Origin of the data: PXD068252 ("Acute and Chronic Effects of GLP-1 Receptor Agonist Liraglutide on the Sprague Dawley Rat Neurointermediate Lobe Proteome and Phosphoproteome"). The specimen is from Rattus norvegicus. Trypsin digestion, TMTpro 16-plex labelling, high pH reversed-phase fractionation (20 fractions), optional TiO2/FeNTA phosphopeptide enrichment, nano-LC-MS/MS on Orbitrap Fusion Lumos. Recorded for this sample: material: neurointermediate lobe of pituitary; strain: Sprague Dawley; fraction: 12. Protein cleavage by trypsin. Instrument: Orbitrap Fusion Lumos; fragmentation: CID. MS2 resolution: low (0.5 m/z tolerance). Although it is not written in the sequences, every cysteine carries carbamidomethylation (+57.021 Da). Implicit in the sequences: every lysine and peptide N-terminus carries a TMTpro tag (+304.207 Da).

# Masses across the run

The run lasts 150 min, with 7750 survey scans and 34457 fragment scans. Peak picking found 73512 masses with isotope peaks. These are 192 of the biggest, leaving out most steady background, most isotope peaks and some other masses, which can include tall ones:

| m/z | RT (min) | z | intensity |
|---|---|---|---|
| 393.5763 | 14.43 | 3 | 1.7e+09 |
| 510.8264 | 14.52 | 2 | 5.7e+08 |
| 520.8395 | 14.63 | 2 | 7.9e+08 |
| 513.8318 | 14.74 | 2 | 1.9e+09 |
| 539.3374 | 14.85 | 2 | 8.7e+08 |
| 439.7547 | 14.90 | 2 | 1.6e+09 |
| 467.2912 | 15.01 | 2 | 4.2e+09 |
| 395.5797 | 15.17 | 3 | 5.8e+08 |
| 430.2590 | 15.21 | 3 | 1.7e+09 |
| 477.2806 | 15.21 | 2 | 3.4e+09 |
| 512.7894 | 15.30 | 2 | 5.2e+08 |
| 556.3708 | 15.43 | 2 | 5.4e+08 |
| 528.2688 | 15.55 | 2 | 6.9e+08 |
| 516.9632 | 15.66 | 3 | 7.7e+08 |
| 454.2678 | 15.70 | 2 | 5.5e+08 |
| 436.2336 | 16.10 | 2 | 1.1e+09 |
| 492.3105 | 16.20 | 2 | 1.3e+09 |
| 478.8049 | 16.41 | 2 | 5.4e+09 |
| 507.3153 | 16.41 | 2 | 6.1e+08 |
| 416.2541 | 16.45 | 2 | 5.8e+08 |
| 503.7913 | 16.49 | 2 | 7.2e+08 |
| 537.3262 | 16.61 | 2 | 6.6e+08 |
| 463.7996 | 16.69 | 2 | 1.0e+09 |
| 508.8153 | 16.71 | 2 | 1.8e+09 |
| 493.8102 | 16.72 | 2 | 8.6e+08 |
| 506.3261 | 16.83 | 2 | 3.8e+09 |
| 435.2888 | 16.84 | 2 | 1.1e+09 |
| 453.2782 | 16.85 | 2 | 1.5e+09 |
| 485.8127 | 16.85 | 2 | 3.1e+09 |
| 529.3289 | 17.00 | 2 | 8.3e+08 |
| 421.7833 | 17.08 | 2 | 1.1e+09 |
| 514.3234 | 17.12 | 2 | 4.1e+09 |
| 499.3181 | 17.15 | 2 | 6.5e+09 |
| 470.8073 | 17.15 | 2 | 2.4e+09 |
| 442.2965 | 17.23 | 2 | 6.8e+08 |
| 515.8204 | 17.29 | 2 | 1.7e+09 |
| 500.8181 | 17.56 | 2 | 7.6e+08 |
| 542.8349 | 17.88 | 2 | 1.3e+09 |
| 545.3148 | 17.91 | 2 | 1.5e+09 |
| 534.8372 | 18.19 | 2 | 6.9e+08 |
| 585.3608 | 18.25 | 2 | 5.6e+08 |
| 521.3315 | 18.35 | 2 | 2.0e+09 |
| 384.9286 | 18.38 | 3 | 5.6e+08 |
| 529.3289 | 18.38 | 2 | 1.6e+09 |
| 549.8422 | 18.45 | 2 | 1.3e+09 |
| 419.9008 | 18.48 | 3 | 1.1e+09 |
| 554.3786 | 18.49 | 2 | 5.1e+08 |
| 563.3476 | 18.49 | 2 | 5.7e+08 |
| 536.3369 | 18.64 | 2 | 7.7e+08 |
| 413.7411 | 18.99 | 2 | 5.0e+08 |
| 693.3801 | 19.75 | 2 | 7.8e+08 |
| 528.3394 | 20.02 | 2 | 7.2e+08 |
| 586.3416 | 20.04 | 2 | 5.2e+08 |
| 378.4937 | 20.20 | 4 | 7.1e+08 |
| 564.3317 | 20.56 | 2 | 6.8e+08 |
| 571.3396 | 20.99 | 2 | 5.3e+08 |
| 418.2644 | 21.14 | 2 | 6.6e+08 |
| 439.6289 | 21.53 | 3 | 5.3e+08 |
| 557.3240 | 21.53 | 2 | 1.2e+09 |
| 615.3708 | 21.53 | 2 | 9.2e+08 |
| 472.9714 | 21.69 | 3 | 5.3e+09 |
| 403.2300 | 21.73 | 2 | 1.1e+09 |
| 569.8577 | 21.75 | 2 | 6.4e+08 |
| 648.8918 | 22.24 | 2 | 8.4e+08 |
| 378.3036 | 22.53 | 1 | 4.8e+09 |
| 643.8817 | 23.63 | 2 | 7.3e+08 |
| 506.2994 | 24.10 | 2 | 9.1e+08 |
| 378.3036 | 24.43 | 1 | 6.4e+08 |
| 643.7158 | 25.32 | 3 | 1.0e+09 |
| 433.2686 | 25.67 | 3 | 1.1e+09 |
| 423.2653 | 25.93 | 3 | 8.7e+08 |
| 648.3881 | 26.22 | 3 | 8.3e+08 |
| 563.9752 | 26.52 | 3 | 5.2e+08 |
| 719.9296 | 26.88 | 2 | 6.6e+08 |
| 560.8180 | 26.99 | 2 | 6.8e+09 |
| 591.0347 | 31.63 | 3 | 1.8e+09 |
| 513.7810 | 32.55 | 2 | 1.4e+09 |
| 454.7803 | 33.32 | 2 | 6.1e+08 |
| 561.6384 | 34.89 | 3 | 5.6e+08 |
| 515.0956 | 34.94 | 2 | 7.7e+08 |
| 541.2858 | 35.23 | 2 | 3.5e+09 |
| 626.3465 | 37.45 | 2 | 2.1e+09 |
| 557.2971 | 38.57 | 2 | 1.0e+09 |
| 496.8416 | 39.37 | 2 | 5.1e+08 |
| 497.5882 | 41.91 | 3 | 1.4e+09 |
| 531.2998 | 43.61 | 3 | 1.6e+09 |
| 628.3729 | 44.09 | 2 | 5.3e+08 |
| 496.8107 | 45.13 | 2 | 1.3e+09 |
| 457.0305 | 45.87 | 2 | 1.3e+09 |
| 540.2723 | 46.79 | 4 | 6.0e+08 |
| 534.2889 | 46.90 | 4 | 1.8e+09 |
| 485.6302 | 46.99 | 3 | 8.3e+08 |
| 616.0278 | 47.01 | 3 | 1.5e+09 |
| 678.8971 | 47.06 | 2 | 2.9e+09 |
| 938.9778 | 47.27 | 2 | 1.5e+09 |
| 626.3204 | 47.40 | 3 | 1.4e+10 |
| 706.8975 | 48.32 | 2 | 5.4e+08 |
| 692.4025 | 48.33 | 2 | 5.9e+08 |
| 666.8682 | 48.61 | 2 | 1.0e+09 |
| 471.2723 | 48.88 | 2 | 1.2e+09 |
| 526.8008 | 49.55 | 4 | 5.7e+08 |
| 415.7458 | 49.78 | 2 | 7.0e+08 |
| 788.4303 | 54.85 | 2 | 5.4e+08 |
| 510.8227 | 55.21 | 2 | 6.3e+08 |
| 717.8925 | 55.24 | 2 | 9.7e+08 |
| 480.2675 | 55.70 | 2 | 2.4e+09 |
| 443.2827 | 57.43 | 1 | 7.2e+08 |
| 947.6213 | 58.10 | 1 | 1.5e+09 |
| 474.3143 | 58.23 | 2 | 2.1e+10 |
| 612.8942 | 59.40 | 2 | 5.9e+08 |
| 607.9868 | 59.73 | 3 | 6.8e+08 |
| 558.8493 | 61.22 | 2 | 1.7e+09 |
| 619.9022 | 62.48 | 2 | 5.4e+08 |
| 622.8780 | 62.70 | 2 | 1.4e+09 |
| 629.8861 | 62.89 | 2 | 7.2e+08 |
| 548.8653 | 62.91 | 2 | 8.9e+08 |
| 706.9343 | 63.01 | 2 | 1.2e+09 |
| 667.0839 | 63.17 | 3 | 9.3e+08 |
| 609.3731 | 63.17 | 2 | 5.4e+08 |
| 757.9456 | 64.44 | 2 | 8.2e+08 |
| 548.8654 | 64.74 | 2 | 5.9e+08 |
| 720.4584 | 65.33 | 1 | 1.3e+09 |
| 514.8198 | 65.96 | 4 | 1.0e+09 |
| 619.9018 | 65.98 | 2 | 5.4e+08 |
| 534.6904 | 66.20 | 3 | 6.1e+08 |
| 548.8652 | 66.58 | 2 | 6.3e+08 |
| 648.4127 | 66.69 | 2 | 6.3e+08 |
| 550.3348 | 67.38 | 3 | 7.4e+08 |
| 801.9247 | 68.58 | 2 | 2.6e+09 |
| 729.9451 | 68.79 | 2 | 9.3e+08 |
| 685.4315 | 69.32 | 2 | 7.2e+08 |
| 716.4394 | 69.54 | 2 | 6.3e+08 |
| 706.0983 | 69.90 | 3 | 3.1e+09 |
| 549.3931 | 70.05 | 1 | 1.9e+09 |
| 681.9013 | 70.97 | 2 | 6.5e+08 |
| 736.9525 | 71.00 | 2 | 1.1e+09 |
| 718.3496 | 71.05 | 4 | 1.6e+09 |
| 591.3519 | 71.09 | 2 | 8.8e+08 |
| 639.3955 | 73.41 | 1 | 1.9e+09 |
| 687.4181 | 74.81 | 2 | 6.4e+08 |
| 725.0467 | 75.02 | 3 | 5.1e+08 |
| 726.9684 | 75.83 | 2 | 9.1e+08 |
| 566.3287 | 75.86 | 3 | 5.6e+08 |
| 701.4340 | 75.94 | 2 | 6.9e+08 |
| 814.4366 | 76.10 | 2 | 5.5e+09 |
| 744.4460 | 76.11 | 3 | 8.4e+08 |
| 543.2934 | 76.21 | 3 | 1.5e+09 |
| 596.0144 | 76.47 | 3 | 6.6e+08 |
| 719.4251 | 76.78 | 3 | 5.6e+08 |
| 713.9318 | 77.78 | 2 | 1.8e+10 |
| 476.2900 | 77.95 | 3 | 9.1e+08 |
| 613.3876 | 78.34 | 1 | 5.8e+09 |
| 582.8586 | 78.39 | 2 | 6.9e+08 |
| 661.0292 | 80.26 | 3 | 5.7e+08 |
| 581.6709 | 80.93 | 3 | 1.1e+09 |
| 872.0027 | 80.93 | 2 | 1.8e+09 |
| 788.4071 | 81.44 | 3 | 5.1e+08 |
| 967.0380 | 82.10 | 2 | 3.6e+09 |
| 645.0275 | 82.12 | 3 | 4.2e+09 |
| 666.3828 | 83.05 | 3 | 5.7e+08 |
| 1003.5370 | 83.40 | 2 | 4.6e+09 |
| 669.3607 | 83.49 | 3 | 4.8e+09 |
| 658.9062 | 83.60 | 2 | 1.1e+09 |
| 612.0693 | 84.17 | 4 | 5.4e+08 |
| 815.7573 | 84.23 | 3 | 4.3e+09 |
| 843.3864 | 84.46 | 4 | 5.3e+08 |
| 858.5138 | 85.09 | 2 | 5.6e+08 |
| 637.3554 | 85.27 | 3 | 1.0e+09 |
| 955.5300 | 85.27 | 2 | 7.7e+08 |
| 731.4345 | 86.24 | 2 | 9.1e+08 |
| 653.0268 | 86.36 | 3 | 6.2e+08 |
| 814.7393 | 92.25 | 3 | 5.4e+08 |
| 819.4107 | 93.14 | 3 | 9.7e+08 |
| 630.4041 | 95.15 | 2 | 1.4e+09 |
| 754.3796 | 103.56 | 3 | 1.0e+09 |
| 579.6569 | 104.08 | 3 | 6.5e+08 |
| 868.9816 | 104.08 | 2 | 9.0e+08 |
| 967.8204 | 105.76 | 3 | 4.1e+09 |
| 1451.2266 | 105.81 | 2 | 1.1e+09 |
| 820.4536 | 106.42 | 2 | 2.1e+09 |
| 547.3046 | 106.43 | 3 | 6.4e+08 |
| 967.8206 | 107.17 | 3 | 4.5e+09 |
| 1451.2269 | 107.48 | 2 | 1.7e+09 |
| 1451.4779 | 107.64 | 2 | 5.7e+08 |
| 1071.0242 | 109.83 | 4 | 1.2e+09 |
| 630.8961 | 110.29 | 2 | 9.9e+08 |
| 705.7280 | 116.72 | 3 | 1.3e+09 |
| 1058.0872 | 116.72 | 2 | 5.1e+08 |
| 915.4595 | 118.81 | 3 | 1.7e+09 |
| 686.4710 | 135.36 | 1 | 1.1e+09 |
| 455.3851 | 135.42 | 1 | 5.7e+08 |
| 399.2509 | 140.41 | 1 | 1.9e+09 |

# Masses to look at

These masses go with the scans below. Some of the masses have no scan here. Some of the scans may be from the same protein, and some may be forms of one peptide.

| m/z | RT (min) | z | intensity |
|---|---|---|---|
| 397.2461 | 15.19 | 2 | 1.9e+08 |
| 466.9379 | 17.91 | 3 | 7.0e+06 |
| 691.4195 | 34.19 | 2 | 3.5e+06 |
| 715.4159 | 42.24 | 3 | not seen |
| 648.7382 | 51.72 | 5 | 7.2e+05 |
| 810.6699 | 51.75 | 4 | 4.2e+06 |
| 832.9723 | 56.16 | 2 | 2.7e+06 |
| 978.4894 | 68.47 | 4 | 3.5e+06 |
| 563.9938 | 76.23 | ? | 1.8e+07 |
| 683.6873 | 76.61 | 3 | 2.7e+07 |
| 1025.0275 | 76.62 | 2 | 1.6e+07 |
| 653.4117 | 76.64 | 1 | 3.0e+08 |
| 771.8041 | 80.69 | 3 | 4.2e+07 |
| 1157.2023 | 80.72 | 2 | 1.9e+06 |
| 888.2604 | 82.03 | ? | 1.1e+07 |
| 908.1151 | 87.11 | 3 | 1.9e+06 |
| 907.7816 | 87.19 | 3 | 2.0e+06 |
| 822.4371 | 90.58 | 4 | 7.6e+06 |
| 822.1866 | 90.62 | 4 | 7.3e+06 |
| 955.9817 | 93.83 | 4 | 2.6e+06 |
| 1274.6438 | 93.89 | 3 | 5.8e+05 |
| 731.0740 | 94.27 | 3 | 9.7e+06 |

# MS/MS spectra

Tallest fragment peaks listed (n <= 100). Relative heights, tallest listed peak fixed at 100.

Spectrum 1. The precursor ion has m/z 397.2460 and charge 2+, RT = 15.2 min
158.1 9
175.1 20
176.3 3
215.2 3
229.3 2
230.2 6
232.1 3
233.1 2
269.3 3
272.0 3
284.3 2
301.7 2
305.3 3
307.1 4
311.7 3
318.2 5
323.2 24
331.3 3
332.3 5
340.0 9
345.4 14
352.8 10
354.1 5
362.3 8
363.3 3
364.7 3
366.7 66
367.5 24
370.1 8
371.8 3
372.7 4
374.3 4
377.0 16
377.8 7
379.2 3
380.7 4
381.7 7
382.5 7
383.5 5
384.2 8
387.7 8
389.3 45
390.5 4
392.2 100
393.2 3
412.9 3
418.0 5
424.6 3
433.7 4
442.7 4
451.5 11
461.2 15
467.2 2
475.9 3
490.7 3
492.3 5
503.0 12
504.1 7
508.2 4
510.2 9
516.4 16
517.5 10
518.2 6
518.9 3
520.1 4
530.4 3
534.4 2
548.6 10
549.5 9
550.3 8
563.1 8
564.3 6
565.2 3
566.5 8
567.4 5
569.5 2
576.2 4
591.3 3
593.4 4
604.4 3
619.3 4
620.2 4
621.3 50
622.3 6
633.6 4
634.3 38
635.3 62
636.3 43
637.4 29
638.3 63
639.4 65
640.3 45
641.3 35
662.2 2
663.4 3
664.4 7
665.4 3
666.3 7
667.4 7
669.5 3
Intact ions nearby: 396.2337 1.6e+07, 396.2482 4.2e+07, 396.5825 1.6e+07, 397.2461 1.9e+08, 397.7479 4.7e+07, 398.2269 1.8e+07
Putative peptide: not identified

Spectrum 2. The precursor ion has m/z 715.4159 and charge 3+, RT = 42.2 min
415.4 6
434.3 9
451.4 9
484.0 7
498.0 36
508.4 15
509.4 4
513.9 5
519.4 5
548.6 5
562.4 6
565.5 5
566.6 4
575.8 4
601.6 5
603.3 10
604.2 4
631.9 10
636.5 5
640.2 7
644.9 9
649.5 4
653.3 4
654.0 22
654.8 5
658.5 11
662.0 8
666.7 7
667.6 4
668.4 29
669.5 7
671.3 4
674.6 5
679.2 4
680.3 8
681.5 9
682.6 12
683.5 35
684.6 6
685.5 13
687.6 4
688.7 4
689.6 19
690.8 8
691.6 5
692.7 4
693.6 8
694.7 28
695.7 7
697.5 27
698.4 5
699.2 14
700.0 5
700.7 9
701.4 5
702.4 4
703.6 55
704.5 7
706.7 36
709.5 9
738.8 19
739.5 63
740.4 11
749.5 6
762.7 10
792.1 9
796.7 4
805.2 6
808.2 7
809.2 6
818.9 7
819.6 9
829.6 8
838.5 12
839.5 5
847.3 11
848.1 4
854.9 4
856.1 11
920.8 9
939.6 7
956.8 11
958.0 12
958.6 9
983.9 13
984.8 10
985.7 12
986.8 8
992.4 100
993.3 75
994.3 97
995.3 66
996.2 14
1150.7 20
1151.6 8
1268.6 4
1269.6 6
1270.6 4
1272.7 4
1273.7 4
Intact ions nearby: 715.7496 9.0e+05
Putative peptide: EQKPNTVACGK (0.99)
Assignments: b1 = 434.3; y1 = 451.4; b3²⁺ = 498.0; y2 = 508.4; y2+i = 509.4; b2 = 562.4; b5²⁺ = 603.3; b6²⁺ = 654.0; y3 = 668.4; y3+i = 669.5; b7²⁺ = 703.6; p-H2O³⁺ = 709.5; y4 = 739.5; y4+i = 740.4; y9²⁺ = 792.1; y5 = 838.5; y5+i = 839.5; y10²⁺ = 856.1; y6 = 939.6; y8 = 1150.7; y8+i = 1151.6

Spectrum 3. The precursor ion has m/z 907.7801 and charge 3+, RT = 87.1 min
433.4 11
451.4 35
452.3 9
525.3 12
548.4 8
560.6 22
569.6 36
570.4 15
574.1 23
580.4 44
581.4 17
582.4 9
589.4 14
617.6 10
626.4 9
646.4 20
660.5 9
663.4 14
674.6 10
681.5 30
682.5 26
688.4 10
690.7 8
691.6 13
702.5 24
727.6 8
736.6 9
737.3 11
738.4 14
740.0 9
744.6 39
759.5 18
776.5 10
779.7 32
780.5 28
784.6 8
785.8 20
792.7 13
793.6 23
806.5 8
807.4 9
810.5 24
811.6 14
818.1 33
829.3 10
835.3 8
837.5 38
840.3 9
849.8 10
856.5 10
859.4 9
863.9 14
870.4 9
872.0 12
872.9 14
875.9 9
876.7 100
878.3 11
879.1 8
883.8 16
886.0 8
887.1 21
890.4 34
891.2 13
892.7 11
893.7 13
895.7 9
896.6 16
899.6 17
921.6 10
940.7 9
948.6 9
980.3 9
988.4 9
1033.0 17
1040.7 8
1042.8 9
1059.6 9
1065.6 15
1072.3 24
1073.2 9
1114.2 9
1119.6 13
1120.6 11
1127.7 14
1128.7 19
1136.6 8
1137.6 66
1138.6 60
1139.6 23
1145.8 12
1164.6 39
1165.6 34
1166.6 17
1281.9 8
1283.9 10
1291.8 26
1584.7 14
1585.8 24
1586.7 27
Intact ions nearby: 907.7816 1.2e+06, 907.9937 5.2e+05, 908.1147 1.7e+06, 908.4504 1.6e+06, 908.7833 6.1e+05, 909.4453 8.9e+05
Putative peptide: QFPEDGSVCM[Oxidation]LPTEETEK (0.99)
Assignments: b1 = 433.4; y1 = 451.4; y1+i = 452.3; y7²⁺ = 569.6; y2 or b2 = 580.4; y3 = 681.5; b10²⁺ = 736.6; y10²⁺ = 779.7; b4 = 806.5; y4 = 810.5; y4+i = 811.6; b5 or y5-H2O = 921.6; y6 = 1040.7; b7 = 1065.6; y7-H2O = 1119.6; y7 = 1137.6; b8 = 1164.6; b8+i = 1165.6; b11 = 1584.7

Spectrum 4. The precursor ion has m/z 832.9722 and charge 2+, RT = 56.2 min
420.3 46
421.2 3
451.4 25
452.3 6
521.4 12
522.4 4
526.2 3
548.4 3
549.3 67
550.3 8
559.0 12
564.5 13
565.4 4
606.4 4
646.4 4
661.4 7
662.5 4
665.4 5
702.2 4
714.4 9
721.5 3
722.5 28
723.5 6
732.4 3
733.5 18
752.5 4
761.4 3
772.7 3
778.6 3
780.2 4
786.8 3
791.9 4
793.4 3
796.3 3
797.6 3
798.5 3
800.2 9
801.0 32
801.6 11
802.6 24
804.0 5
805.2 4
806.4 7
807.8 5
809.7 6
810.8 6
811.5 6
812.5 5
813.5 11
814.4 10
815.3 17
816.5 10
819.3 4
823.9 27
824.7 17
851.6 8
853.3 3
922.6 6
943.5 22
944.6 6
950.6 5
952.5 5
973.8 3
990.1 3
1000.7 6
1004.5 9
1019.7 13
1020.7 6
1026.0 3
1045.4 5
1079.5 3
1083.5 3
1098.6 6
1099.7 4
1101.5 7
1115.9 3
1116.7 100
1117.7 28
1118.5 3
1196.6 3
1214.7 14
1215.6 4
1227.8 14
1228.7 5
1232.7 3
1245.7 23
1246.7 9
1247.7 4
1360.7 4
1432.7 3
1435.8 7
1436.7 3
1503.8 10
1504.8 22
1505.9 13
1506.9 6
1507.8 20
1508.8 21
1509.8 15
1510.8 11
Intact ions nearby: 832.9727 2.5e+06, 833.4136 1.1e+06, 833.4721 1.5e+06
Putative peptide: DEPPAEGTLK (0.99)
Assignments: b1 = 420.3; b1+i = 421.2; y1 = 451.4; y1+i = 452.3; a2 = 521.4; b2 = 549.3; b2+i = 550.3; y8²⁺ = 559.0; y2 = 564.5; y2+i = 565.4; b3 = 646.4; y3 = 665.4; y4 = 722.5; y4+i = 723.5; p-H2O²⁺ = 823.9; y5 = 851.6; y6 = 922.6; b6 = 943.5; b6+i = 944.6; b7 = 1000.7; y7 = 1019.7; y7+i = 1020.7; b8-H2O = 1083.5; y8-H2O = 1098.6; b8 = 1101.5; y8 = 1116.7; y8+i = 1117.7; b9-H2O = 1196.6; b9 = 1214.7; b9+i = 1215.6; y9-H2O = 1227.8; y9 = 1245.7; y9+i = 1246.7

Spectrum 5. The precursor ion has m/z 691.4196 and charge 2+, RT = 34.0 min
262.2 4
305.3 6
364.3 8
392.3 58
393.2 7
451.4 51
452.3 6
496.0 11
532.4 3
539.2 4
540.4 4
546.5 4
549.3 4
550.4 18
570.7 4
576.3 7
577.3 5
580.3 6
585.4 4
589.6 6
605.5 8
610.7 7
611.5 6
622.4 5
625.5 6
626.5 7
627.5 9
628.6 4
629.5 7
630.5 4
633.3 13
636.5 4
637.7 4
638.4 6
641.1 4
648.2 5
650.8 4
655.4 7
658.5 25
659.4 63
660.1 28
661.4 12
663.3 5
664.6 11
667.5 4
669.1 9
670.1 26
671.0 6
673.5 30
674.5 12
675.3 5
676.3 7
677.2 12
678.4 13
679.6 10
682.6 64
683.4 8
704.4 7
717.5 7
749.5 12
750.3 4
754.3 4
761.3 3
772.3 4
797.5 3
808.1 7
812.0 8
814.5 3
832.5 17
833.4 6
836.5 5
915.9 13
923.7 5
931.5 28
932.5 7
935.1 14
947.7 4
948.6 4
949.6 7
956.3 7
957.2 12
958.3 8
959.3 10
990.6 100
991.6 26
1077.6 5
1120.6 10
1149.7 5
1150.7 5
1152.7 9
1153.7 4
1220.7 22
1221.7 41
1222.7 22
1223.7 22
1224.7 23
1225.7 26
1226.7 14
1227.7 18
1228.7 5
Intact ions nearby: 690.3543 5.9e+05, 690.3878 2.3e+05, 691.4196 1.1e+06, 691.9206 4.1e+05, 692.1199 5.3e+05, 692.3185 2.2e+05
Putative peptide: not identified

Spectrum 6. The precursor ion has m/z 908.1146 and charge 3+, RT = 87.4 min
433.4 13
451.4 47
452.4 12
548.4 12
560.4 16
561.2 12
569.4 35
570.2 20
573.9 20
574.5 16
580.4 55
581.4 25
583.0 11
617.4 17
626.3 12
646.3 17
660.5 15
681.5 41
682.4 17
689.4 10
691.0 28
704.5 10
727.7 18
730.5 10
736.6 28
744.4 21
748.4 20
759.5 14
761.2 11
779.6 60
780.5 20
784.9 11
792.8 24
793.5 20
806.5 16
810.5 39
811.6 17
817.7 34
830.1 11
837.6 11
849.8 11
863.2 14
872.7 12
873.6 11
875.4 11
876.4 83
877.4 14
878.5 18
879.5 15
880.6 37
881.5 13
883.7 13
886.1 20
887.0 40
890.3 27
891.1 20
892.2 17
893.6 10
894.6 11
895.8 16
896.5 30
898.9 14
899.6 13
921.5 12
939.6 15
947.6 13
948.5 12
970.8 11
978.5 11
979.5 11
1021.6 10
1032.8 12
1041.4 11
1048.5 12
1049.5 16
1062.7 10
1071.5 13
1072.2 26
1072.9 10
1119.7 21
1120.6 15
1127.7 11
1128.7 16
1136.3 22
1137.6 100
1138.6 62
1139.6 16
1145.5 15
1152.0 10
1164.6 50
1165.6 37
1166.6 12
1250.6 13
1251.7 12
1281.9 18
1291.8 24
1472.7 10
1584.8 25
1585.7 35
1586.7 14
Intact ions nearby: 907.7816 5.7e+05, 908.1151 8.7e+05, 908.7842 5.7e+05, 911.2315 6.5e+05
Putative peptide: QFPEDGSVCM[Oxidation]LPTEETEK isolated at M+1 (0.95); Q[Deamidated]FPEDGSVCM[Oxidation]LPTEETEK (0.05)
The extra dalton could be deamidation or an isotope peak.
Assignments (top candidate): b1 or y1-H2O = 433.4; y1 = 451.4; y1+i = 452.4; y7²⁺ = 569.4; y2 or b2 = 580.4; y3 = 681.5; y3+i = 682.4; b10²⁺ = 736.6; y10²⁺ = 779.6; b4 = 806.5; y4 = 810.5; y4+i = 811.6; y12²⁺ = 872.7; b5 = 921.5; y5 = 939.6; b6 = 978.5; b7-NH3 = 1048.5; b16-H2O²⁺ or y16-H2O²⁺ = 1062.7; y16²⁺ or b16²⁺ = 1071.5; y7-H2O = 1119.7; b17²⁺ or y17-H2O²⁺ = 1136.3; y7 = 1137.6; y7+i = 1138.6; b8 = 1164.6; b8+i = 1165.6; y8 = 1250.6; y8+i = 1251.7; b11 = 1584.8

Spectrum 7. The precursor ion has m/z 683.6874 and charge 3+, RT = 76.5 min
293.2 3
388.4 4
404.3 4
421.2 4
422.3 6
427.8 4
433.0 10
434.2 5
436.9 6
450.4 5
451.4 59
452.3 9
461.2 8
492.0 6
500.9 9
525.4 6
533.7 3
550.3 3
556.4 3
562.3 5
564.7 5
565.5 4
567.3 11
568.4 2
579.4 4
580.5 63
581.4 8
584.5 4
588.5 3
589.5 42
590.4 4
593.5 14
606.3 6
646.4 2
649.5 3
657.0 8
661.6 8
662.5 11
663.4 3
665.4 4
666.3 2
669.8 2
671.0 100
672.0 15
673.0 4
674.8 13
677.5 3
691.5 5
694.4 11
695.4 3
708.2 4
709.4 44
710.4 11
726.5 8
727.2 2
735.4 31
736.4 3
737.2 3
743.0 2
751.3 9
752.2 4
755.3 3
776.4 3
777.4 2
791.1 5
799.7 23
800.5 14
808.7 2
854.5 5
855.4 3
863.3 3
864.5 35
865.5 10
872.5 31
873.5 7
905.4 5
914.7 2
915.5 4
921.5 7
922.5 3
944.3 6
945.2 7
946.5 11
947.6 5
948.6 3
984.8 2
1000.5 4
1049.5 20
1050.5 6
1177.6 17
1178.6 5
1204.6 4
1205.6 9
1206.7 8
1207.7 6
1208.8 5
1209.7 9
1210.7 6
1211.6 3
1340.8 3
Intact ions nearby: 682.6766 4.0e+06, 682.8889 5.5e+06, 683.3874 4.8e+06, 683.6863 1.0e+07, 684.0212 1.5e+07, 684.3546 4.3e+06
Putative peptide: EMEGLGQQYEEK (0.99)
Assignments: b5²⁺ = 433.0; y1 = 451.4; y1+i = 452.3; b6²⁺ = 461.2; y5²⁺ = 500.9; y2 = 580.5; y2+i = 581.4; b8²⁺ = 589.5; y7²⁺ = 593.5; b9²⁺ = 671.0; y3-H2O = 691.5; b3 = 694.4; b3+i = 695.4; y3 = 709.4; y3+i = 710.4; b10-H2O²⁺ = 726.5; b10²⁺ = 735.4; y10²⁺ = 743.0; b4 = 751.3; b4+i = 752.2; y4-H2O = 854.5; b5 = 864.5; b5+i = 865.5; y4 = 872.5; y4+i = 873.5; b6 = 921.5; b6+i = 922.5; y5 = 1000.5; b7 = 1049.5; b7+i = 1050.5; b8 = 1177.6; b8+i = 1178.6; b9 = 1340.8

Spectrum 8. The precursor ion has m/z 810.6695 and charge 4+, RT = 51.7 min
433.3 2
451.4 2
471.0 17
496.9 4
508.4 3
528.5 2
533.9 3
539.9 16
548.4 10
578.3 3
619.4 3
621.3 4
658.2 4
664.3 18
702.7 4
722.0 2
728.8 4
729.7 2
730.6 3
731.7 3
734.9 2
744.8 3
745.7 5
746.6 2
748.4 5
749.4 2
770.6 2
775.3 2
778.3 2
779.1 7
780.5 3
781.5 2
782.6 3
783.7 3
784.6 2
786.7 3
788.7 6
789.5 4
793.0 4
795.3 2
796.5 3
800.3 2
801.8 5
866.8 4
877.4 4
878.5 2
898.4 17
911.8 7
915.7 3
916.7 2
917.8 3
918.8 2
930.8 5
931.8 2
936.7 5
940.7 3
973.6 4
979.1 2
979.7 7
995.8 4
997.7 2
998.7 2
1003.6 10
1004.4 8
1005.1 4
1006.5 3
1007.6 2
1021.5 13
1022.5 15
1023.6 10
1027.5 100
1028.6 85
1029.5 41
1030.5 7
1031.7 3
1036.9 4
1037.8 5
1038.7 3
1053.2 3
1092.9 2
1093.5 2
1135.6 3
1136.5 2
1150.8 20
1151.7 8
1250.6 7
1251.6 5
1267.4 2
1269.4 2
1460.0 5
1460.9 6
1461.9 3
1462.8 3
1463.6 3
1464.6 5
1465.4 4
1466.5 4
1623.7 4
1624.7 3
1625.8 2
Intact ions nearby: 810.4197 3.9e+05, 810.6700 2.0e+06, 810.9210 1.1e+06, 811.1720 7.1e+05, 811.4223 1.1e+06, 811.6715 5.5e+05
Putative peptide: QDAEEEEDEEDEKDKGK (0.99)
Assignments: y1 = 451.4; y3²⁺ = 471.0; y2 = 508.4; b2 = 548.4; b3 = 619.4; y9³⁺ = 664.3; b4 = 748.4; b4+i = 749.4; b5 = 877.4; b5+i = 878.5; y15³⁺ = 898.4; y3 = 940.7; y9²⁺ = 995.8; b6 = 1006.5; b6+i = 1007.6; y10²⁺ = 1053.2; b7 = 1135.6; b7+i = 1136.5; b14²⁺ = 1150.8; b8 = 1250.6; b8+i = 1251.6; b11 = 1623.7; b11+i = 1624.7

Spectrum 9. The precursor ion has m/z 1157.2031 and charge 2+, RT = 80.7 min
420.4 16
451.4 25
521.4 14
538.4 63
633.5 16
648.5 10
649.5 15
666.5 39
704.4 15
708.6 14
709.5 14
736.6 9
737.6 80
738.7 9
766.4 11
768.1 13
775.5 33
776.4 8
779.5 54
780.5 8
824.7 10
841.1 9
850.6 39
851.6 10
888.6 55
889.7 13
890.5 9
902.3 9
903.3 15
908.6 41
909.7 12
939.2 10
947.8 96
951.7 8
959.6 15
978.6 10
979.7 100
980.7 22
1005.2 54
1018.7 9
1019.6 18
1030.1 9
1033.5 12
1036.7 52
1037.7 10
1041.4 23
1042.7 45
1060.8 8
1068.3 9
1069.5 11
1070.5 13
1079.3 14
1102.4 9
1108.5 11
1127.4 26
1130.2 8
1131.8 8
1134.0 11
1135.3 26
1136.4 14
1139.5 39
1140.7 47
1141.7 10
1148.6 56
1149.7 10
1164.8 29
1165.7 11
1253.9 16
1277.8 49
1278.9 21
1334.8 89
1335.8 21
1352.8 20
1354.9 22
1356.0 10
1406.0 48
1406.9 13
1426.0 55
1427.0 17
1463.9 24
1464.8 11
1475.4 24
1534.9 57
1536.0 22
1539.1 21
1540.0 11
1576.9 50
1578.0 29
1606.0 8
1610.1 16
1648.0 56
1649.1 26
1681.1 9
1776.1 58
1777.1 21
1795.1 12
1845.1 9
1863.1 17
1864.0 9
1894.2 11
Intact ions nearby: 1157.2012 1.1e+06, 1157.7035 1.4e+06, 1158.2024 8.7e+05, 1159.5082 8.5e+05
Putative peptide: KLEGQLQELQSK (0.99)
Assignments: y1 = 451.4; y2-NH3 = 521.4; y2 = 538.4; y3 = 666.5; a1 = 709.5; b1 = 737.6; b1+i = 738.7; y4 = 779.5; y4+i = 780.5; b2 = 850.6; b2+i = 851.6; b10²⁺ = 888.6; y5 = 908.6; y5+i = 909.7; a3 = 951.7; b3 = 979.7; b3+i = 980.7; b4-H2O or y6-H2O = 1018.7; b4-NH3 or y6-NH3 = 1019.6; y6 or b4 = 1036.7; p-H2O²⁺ = 1148.6; y7 = 1149.7; b5 = 1164.8; b5+i = 1165.7; y8 = 1277.8; y8+i = 1278.9; y9 = 1334.8; y9+i = 1335.8; b7 = 1406.0; b7+i = 1406.9; y10 = 1463.9; y10+i = 1464.8; b8 = 1534.9; b8+i = 1536.0; y11 = 1576.9; y11+i = 1578.0; b9 = 1648.0; b9+i = 1649.1; b10 = 1776.1; b10+i = 1777.1; b11-H2O = 1845.1; b11 = 1863.1; b11+i = 1864.0

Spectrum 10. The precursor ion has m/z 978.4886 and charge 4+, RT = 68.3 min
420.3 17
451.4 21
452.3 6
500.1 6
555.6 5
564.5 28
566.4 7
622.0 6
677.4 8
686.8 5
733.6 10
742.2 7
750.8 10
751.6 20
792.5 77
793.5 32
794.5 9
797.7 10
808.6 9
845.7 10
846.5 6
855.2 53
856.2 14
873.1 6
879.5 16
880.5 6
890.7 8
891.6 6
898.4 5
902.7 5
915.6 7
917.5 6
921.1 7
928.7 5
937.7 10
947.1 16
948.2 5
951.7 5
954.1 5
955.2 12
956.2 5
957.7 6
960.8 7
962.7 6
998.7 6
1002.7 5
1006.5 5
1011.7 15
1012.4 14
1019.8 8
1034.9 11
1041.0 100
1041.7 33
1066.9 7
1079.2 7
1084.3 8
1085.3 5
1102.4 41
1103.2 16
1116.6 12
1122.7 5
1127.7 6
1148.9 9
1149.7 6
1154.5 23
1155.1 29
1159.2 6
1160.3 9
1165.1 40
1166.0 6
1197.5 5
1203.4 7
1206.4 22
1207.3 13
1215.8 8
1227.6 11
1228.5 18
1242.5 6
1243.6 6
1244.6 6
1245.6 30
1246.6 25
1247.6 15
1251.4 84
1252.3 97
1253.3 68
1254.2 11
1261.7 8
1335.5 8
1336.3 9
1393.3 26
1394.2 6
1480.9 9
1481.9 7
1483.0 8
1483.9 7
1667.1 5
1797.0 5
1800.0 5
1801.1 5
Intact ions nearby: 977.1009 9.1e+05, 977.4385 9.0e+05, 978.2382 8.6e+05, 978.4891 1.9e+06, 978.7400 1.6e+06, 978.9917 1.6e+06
Putative peptide: N[Deamidated]GSLDSPGKQDAEEEEDEEDEKDK (0.95)
Assignments: b1 = 420.3; y1 = 451.4; y1+i = 452.3; y3²⁺ = 500.1; y4²⁺ or b3 = 564.5; y2 = 566.4; y5²⁺ = 622.0; b4 = 677.4; b9²⁺ = 733.6; b5 = 792.5; b5+i = 793.5; b10²⁺ = 797.7; y8²⁺ = 808.6; b11²⁺ = 855.2; y9²⁺ = 873.1; b6 = 879.5; b6+i = 880.5; b12²⁺ = 890.7; y10²⁺ = 937.7; b13²⁺ = 955.2; y3 = 998.7; y18³⁺ = 1011.7; y19³⁺ = 1041.0; b15²⁺ = 1084.3; y13²⁺ = 1102.4; y4 = 1127.7; b16²⁺ = 1148.9; b23³⁺ = 1154.5; b17²⁺ = 1206.4; b18-H2O²⁺ = 1261.7

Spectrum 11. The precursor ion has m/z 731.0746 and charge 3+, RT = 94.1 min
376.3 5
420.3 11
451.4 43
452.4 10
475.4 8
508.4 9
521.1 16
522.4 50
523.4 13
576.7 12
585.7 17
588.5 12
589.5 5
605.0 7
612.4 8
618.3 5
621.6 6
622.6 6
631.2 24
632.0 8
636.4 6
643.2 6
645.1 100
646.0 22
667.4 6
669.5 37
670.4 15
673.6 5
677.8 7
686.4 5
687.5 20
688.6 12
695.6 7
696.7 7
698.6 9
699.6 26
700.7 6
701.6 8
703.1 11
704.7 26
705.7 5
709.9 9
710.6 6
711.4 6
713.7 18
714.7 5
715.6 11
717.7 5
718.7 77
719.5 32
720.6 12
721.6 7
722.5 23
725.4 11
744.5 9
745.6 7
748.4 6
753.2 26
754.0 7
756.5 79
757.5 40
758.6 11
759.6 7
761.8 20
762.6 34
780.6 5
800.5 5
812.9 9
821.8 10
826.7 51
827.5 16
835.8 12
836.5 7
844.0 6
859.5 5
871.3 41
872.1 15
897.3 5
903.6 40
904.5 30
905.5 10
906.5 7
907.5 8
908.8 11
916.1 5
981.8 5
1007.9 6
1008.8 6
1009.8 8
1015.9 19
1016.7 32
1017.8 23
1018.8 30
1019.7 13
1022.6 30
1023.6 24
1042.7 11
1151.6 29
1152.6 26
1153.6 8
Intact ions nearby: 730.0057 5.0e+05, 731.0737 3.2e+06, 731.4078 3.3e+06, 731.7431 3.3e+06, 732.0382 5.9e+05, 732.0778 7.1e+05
Putative peptide: AVLVGYDEHFSFAK (0.99)
Assignments: b1 = 376.3; y1 = 451.4; y1+i = 452.4; b2 = 475.4; y6²⁺ = 521.1; y2 = 522.4; y2+i = 523.4; b3 = 588.5; b3+i = 589.5; b9²⁺ = 645.1; y3 = 669.5; y3+i = 670.4; b4 = 687.5; b10²⁺ = 718.7; p-H2O³⁺ = 725.4; y10²⁺ or b11-H2O²⁺ = 753.2; y4 = 756.5; y4+i = 757.5; b13²⁺ = 871.3; y5 = 903.6; b6 = 907.5; y13²⁺ = 908.8; b7 = 1022.6; b8 = 1151.6; b8+i = 1152.6

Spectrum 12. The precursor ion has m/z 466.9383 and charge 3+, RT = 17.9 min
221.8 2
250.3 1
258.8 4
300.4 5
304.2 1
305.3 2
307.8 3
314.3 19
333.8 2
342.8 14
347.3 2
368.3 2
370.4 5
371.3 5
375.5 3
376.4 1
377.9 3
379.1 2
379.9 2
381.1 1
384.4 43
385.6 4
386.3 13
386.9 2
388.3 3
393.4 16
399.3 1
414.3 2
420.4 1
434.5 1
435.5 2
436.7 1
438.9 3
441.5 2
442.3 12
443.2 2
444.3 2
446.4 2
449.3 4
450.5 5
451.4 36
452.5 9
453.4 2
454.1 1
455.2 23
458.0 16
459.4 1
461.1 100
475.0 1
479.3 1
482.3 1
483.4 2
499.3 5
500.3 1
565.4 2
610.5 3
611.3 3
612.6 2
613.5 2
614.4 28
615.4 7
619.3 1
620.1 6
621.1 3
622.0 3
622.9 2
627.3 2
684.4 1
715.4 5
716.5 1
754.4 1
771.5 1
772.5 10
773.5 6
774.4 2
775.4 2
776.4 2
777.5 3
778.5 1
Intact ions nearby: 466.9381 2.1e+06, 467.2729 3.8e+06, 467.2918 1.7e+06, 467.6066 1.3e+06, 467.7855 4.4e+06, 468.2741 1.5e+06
Putative peptide: HGQGTYK (0.99)
Assignments: b3²⁺ = 314.3; b4²⁺ = 342.8; b5-H2O²⁺ = 384.4; y4²⁺ = 386.9; b5²⁺ = 393.4; b1 = 442.3; b1+i = 443.2; y1 = 451.4; y1+i = 452.5; p-H2O³⁺ = 461.1; b2 = 499.3; b2+i = 500.3; y2 = 614.4; y2+i = 615.4; y3 = 715.4; y3+i = 716.5; y4 = 772.5; y4+i = 773.5

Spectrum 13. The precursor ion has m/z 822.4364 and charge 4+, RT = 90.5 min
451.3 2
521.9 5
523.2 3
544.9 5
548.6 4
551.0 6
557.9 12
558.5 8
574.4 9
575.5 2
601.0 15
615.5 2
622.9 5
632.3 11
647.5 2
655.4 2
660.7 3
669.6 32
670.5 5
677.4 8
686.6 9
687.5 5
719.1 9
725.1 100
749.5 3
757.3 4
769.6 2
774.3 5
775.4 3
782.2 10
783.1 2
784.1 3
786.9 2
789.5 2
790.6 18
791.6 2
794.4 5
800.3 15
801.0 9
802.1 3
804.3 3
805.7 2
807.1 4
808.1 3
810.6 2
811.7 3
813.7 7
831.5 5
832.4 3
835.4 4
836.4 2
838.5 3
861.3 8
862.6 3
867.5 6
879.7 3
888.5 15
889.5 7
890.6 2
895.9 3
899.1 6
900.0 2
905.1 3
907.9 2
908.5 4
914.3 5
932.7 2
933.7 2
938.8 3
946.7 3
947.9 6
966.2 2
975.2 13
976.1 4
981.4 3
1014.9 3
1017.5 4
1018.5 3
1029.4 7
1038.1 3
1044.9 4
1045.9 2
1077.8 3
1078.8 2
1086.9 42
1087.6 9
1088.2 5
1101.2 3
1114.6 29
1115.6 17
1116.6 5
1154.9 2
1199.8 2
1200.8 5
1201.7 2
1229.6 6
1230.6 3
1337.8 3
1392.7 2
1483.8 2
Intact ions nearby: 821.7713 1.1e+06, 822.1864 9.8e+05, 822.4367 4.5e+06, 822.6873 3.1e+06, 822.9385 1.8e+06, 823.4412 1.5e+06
Putative peptide: IRPLTSLDHPQSPFYDPEGGSITQVAR isolated at M+1 (0.98)
Assignments: y11²⁺ = 557.9; y5 or b2 = 574.4; b8²⁺ = 601.0; b14³⁺ = 632.3; b9²⁺ = 669.6; b15³⁺ = 686.6; b16³⁺ = 725.1; b11²⁺ = 782.2; b18³⁺ = 800.3; y8 = 831.5; y8+i = 832.4; y9 = 888.5; y9+i = 889.5; y18²⁺ = 975.2; y10 = 1017.5; y10+i = 1018.5; b16²⁺ = 1086.9; y11 = 1114.6; y11+i = 1115.6; b8 = 1200.8; b8+i = 1201.7; y12 = 1229.6; y12+i = 1230.6; b9 = 1337.8; y13 = 1392.7

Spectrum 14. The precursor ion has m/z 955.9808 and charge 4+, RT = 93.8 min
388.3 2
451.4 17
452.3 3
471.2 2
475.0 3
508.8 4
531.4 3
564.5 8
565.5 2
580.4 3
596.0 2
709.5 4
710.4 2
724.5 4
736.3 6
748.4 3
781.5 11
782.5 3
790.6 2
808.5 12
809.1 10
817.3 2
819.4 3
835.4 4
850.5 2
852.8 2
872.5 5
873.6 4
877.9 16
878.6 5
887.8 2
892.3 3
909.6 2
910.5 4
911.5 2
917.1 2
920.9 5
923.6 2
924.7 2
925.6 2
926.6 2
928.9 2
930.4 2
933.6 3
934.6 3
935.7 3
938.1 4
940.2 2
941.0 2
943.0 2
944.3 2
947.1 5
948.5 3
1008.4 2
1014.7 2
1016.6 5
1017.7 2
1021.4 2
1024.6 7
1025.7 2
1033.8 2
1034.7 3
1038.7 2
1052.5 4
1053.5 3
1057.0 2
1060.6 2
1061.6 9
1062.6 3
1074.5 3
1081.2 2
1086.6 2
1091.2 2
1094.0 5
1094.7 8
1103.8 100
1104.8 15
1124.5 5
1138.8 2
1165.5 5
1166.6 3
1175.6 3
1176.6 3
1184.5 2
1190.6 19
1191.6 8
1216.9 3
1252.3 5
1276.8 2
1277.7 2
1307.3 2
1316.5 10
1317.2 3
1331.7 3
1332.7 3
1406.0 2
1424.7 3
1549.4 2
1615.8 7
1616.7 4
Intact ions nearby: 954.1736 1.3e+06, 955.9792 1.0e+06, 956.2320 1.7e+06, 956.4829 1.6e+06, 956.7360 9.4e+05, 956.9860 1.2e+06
Putative peptide: EGEQAEIEPEEDLKPEACFTEGCIK (0.99)
Assignments: y1 = 451.4; y1+i = 452.3; y2 = 564.5; y2+i = 565.5; y3 = 724.5; b4 = 748.4; y4 = 781.5; y4+i = 782.5; y11²⁺ = 808.5; b5 = 819.4; y17³⁺ = 877.9; y5 = 910.5; y5+i = 911.5; b6 = 948.5; y12²⁺ = 1024.6; b7 = 1061.6; b7+i = 1062.6; y13²⁺ = 1081.2; b14²⁺ = 1103.8; b8 = 1190.6; b8+i = 1191.6; b17²⁺ = 1252.3; y17²⁺ = 1316.5; y11 = 1615.8; y11+i = 1616.7

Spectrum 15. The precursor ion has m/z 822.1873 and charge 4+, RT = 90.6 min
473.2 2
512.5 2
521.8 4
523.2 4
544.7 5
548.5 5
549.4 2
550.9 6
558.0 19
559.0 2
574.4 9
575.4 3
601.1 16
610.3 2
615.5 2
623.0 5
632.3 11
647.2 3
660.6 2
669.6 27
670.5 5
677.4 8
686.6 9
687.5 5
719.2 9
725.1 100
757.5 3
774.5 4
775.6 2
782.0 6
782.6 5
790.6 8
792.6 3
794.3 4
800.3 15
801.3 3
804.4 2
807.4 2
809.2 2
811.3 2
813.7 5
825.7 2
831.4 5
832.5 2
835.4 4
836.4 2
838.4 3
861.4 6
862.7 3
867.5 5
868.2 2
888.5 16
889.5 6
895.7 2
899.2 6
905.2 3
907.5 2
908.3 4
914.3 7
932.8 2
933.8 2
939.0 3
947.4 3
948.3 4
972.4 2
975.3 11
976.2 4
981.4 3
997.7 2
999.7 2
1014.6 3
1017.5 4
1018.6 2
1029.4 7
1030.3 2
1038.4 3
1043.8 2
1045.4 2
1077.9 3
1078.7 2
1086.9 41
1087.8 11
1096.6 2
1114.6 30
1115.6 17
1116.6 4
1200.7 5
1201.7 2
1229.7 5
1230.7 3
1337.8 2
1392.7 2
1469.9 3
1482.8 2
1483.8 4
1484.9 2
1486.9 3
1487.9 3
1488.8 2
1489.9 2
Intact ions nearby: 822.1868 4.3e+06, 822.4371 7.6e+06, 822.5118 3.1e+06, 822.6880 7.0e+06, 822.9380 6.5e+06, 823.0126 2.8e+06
Putative peptide: IRPLTSLDHPQSPFYDPEGGSITQVAR (0.99)
Assignments: y11²⁺ = 558.0; y5 or b2 = 574.4; b8²⁺ = 601.1; b14³⁺ = 632.3; b9²⁺ = 669.6; b15³⁺ = 686.6; b16³⁺ = 725.1; y7 = 774.5; y7+i = 775.6; b18³⁺ = 800.3; y8 = 831.4; y8+i = 832.5; y16²⁺ = 862.7; y9 = 888.5; y9+i = 889.5; y18²⁺ = 975.3; y10 = 1017.5; y10+i = 1018.6; b16²⁺ = 1086.9; y11 = 1114.6; y11+i = 1115.6; b8 = 1200.7; b8+i = 1201.7; y12 = 1229.7; y12+i = 1230.7; y13 = 1392.7

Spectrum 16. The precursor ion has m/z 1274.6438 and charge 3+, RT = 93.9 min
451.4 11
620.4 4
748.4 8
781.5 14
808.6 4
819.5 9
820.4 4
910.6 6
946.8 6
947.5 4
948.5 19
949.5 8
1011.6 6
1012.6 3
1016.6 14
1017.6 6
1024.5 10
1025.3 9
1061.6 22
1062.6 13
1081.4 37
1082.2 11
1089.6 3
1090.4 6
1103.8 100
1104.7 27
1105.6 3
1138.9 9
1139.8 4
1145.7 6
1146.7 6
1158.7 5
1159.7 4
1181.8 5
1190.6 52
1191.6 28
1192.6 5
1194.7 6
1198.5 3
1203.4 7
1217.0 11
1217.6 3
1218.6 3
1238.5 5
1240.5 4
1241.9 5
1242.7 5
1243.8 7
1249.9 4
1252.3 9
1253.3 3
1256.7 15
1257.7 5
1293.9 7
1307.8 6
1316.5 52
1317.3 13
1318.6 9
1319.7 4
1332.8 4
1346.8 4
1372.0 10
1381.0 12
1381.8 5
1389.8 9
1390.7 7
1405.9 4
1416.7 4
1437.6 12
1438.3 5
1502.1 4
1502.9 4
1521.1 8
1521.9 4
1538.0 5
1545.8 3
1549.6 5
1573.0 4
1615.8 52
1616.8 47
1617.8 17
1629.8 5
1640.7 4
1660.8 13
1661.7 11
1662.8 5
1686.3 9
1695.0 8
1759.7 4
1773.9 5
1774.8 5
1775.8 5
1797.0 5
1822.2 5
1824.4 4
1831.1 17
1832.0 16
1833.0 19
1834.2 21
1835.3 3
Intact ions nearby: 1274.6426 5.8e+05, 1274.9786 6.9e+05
Putative peptide: EGEQAEIEPEEDLKPEACFTEGCIK isolated at M+1 (0.99)
Assignments: y1 = 451.4; b3 = 620.4; b4 = 748.4; y4 = 781.5; y11²⁺ = 808.6; b5 = 819.5; b5+i = 820.4; y5 = 910.6; b6 = 948.5; b6+i = 949.5; y6 = 1011.6; y6+i = 1012.6; y12²⁺ = 1024.5; b7 = 1061.6; b7+i = 1062.6; y13²⁺ = 1081.4; b14²⁺ = 1103.8; y14²⁺ = 1138.9; y7 = 1158.7; y7+i = 1159.7; b8 = 1190.6; b8+i = 1191.6; b16²⁺ = 1217.0; b17²⁺ = 1252.3; y17²⁺ = 1316.5; y8 = 1318.6; y8+i = 1319.7; y18²⁺ = 1381.0; y9 = 1389.8; y9+i = 1390.7; b19²⁺ = 1405.9; b10 = 1416.7; y19²⁺ = 1437.6; b11 = 1545.8; y11 = 1615.8; y11+i = 1616.8; b12 = 1660.8; b12+i = 1661.7; b24²⁺ = 1686.3; b13 = 1773.9; b13+i = 1774.8

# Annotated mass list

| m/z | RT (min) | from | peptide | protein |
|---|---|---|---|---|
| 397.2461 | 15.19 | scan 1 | unknown | - |
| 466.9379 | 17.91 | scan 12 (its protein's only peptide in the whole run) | HGQGTYK | Rsph1 (rests on one peptide) |
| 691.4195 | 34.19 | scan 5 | unknown | - |
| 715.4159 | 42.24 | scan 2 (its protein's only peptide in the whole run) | EQKPNTVACGK | Larp4b (rests on one peptide) |
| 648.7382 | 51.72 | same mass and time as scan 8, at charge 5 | QDAEEEEDEEDEKDKGK | Nudc |
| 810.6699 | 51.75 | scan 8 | QDAEEEEDEEDEKDKGK | Nudc |
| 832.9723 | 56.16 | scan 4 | DEPPAEGTLK | Ppp5c |
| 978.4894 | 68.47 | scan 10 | N[Deamidated]GSLDSPGKQDAEEEEDEEDEKDK | Nudc |
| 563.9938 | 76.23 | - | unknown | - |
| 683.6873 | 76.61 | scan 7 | EMEGLGQQYEEK | Myh11 |
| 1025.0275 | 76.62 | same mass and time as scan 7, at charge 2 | EMEGLGQQYEEK | Myh11 |
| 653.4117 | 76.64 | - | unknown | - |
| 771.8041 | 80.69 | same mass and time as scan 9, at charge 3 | KLEGQLQELQSK | Myh11 |
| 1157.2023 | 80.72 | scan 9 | KLEGQLQELQSK | Myh11 |
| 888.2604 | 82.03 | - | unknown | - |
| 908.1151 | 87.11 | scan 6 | QFPEDGSVCM[Oxidation]LPTEETEK isolated at M+1 | Spon1 |
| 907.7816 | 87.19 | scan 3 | QFPEDGSVCM[Oxidation]LPTEETEK | Spon1 |
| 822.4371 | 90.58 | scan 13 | IRPLTSLDHPQSPFYDPEGGSITQVAR isolated at M+1 | Spon1 |
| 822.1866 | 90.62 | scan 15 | IRPLTSLDHPQSPFYDPEGGSITQVAR | Spon1 |
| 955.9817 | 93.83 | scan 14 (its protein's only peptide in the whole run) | EGEQAEIEPEEDLKPEACFTEGCIK | Scn3a (rests on one peptide) |
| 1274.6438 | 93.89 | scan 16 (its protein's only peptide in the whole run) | EGEQAEIEPEEDLKPEACFTEGCIK isolated at M+1 | Scn3a (rests on one peptide) |
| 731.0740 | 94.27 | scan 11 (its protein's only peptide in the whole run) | AVLVGYDEHFSFAK | Pdxp (rests on one peptide) |

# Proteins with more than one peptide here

- Scans 3, 6, 13 and 15: 2 peptides of Spondin-1 (Spon1, P35446). These scans cover residues 376-402 and 530-547 of its 807 residues.
- Scans 7 and 9: 2 peptides of Myosin-10 (Myh11, A0A8I6A8G7). These scans cover residues 1255-1266 and 1399-1410 of its 1971 residues.
- Scans 8 and 10: 2 peptides of Nuclear migration protein nudC (Nudc, Q63525). These scans cover residues 134-159 of its 332 residues.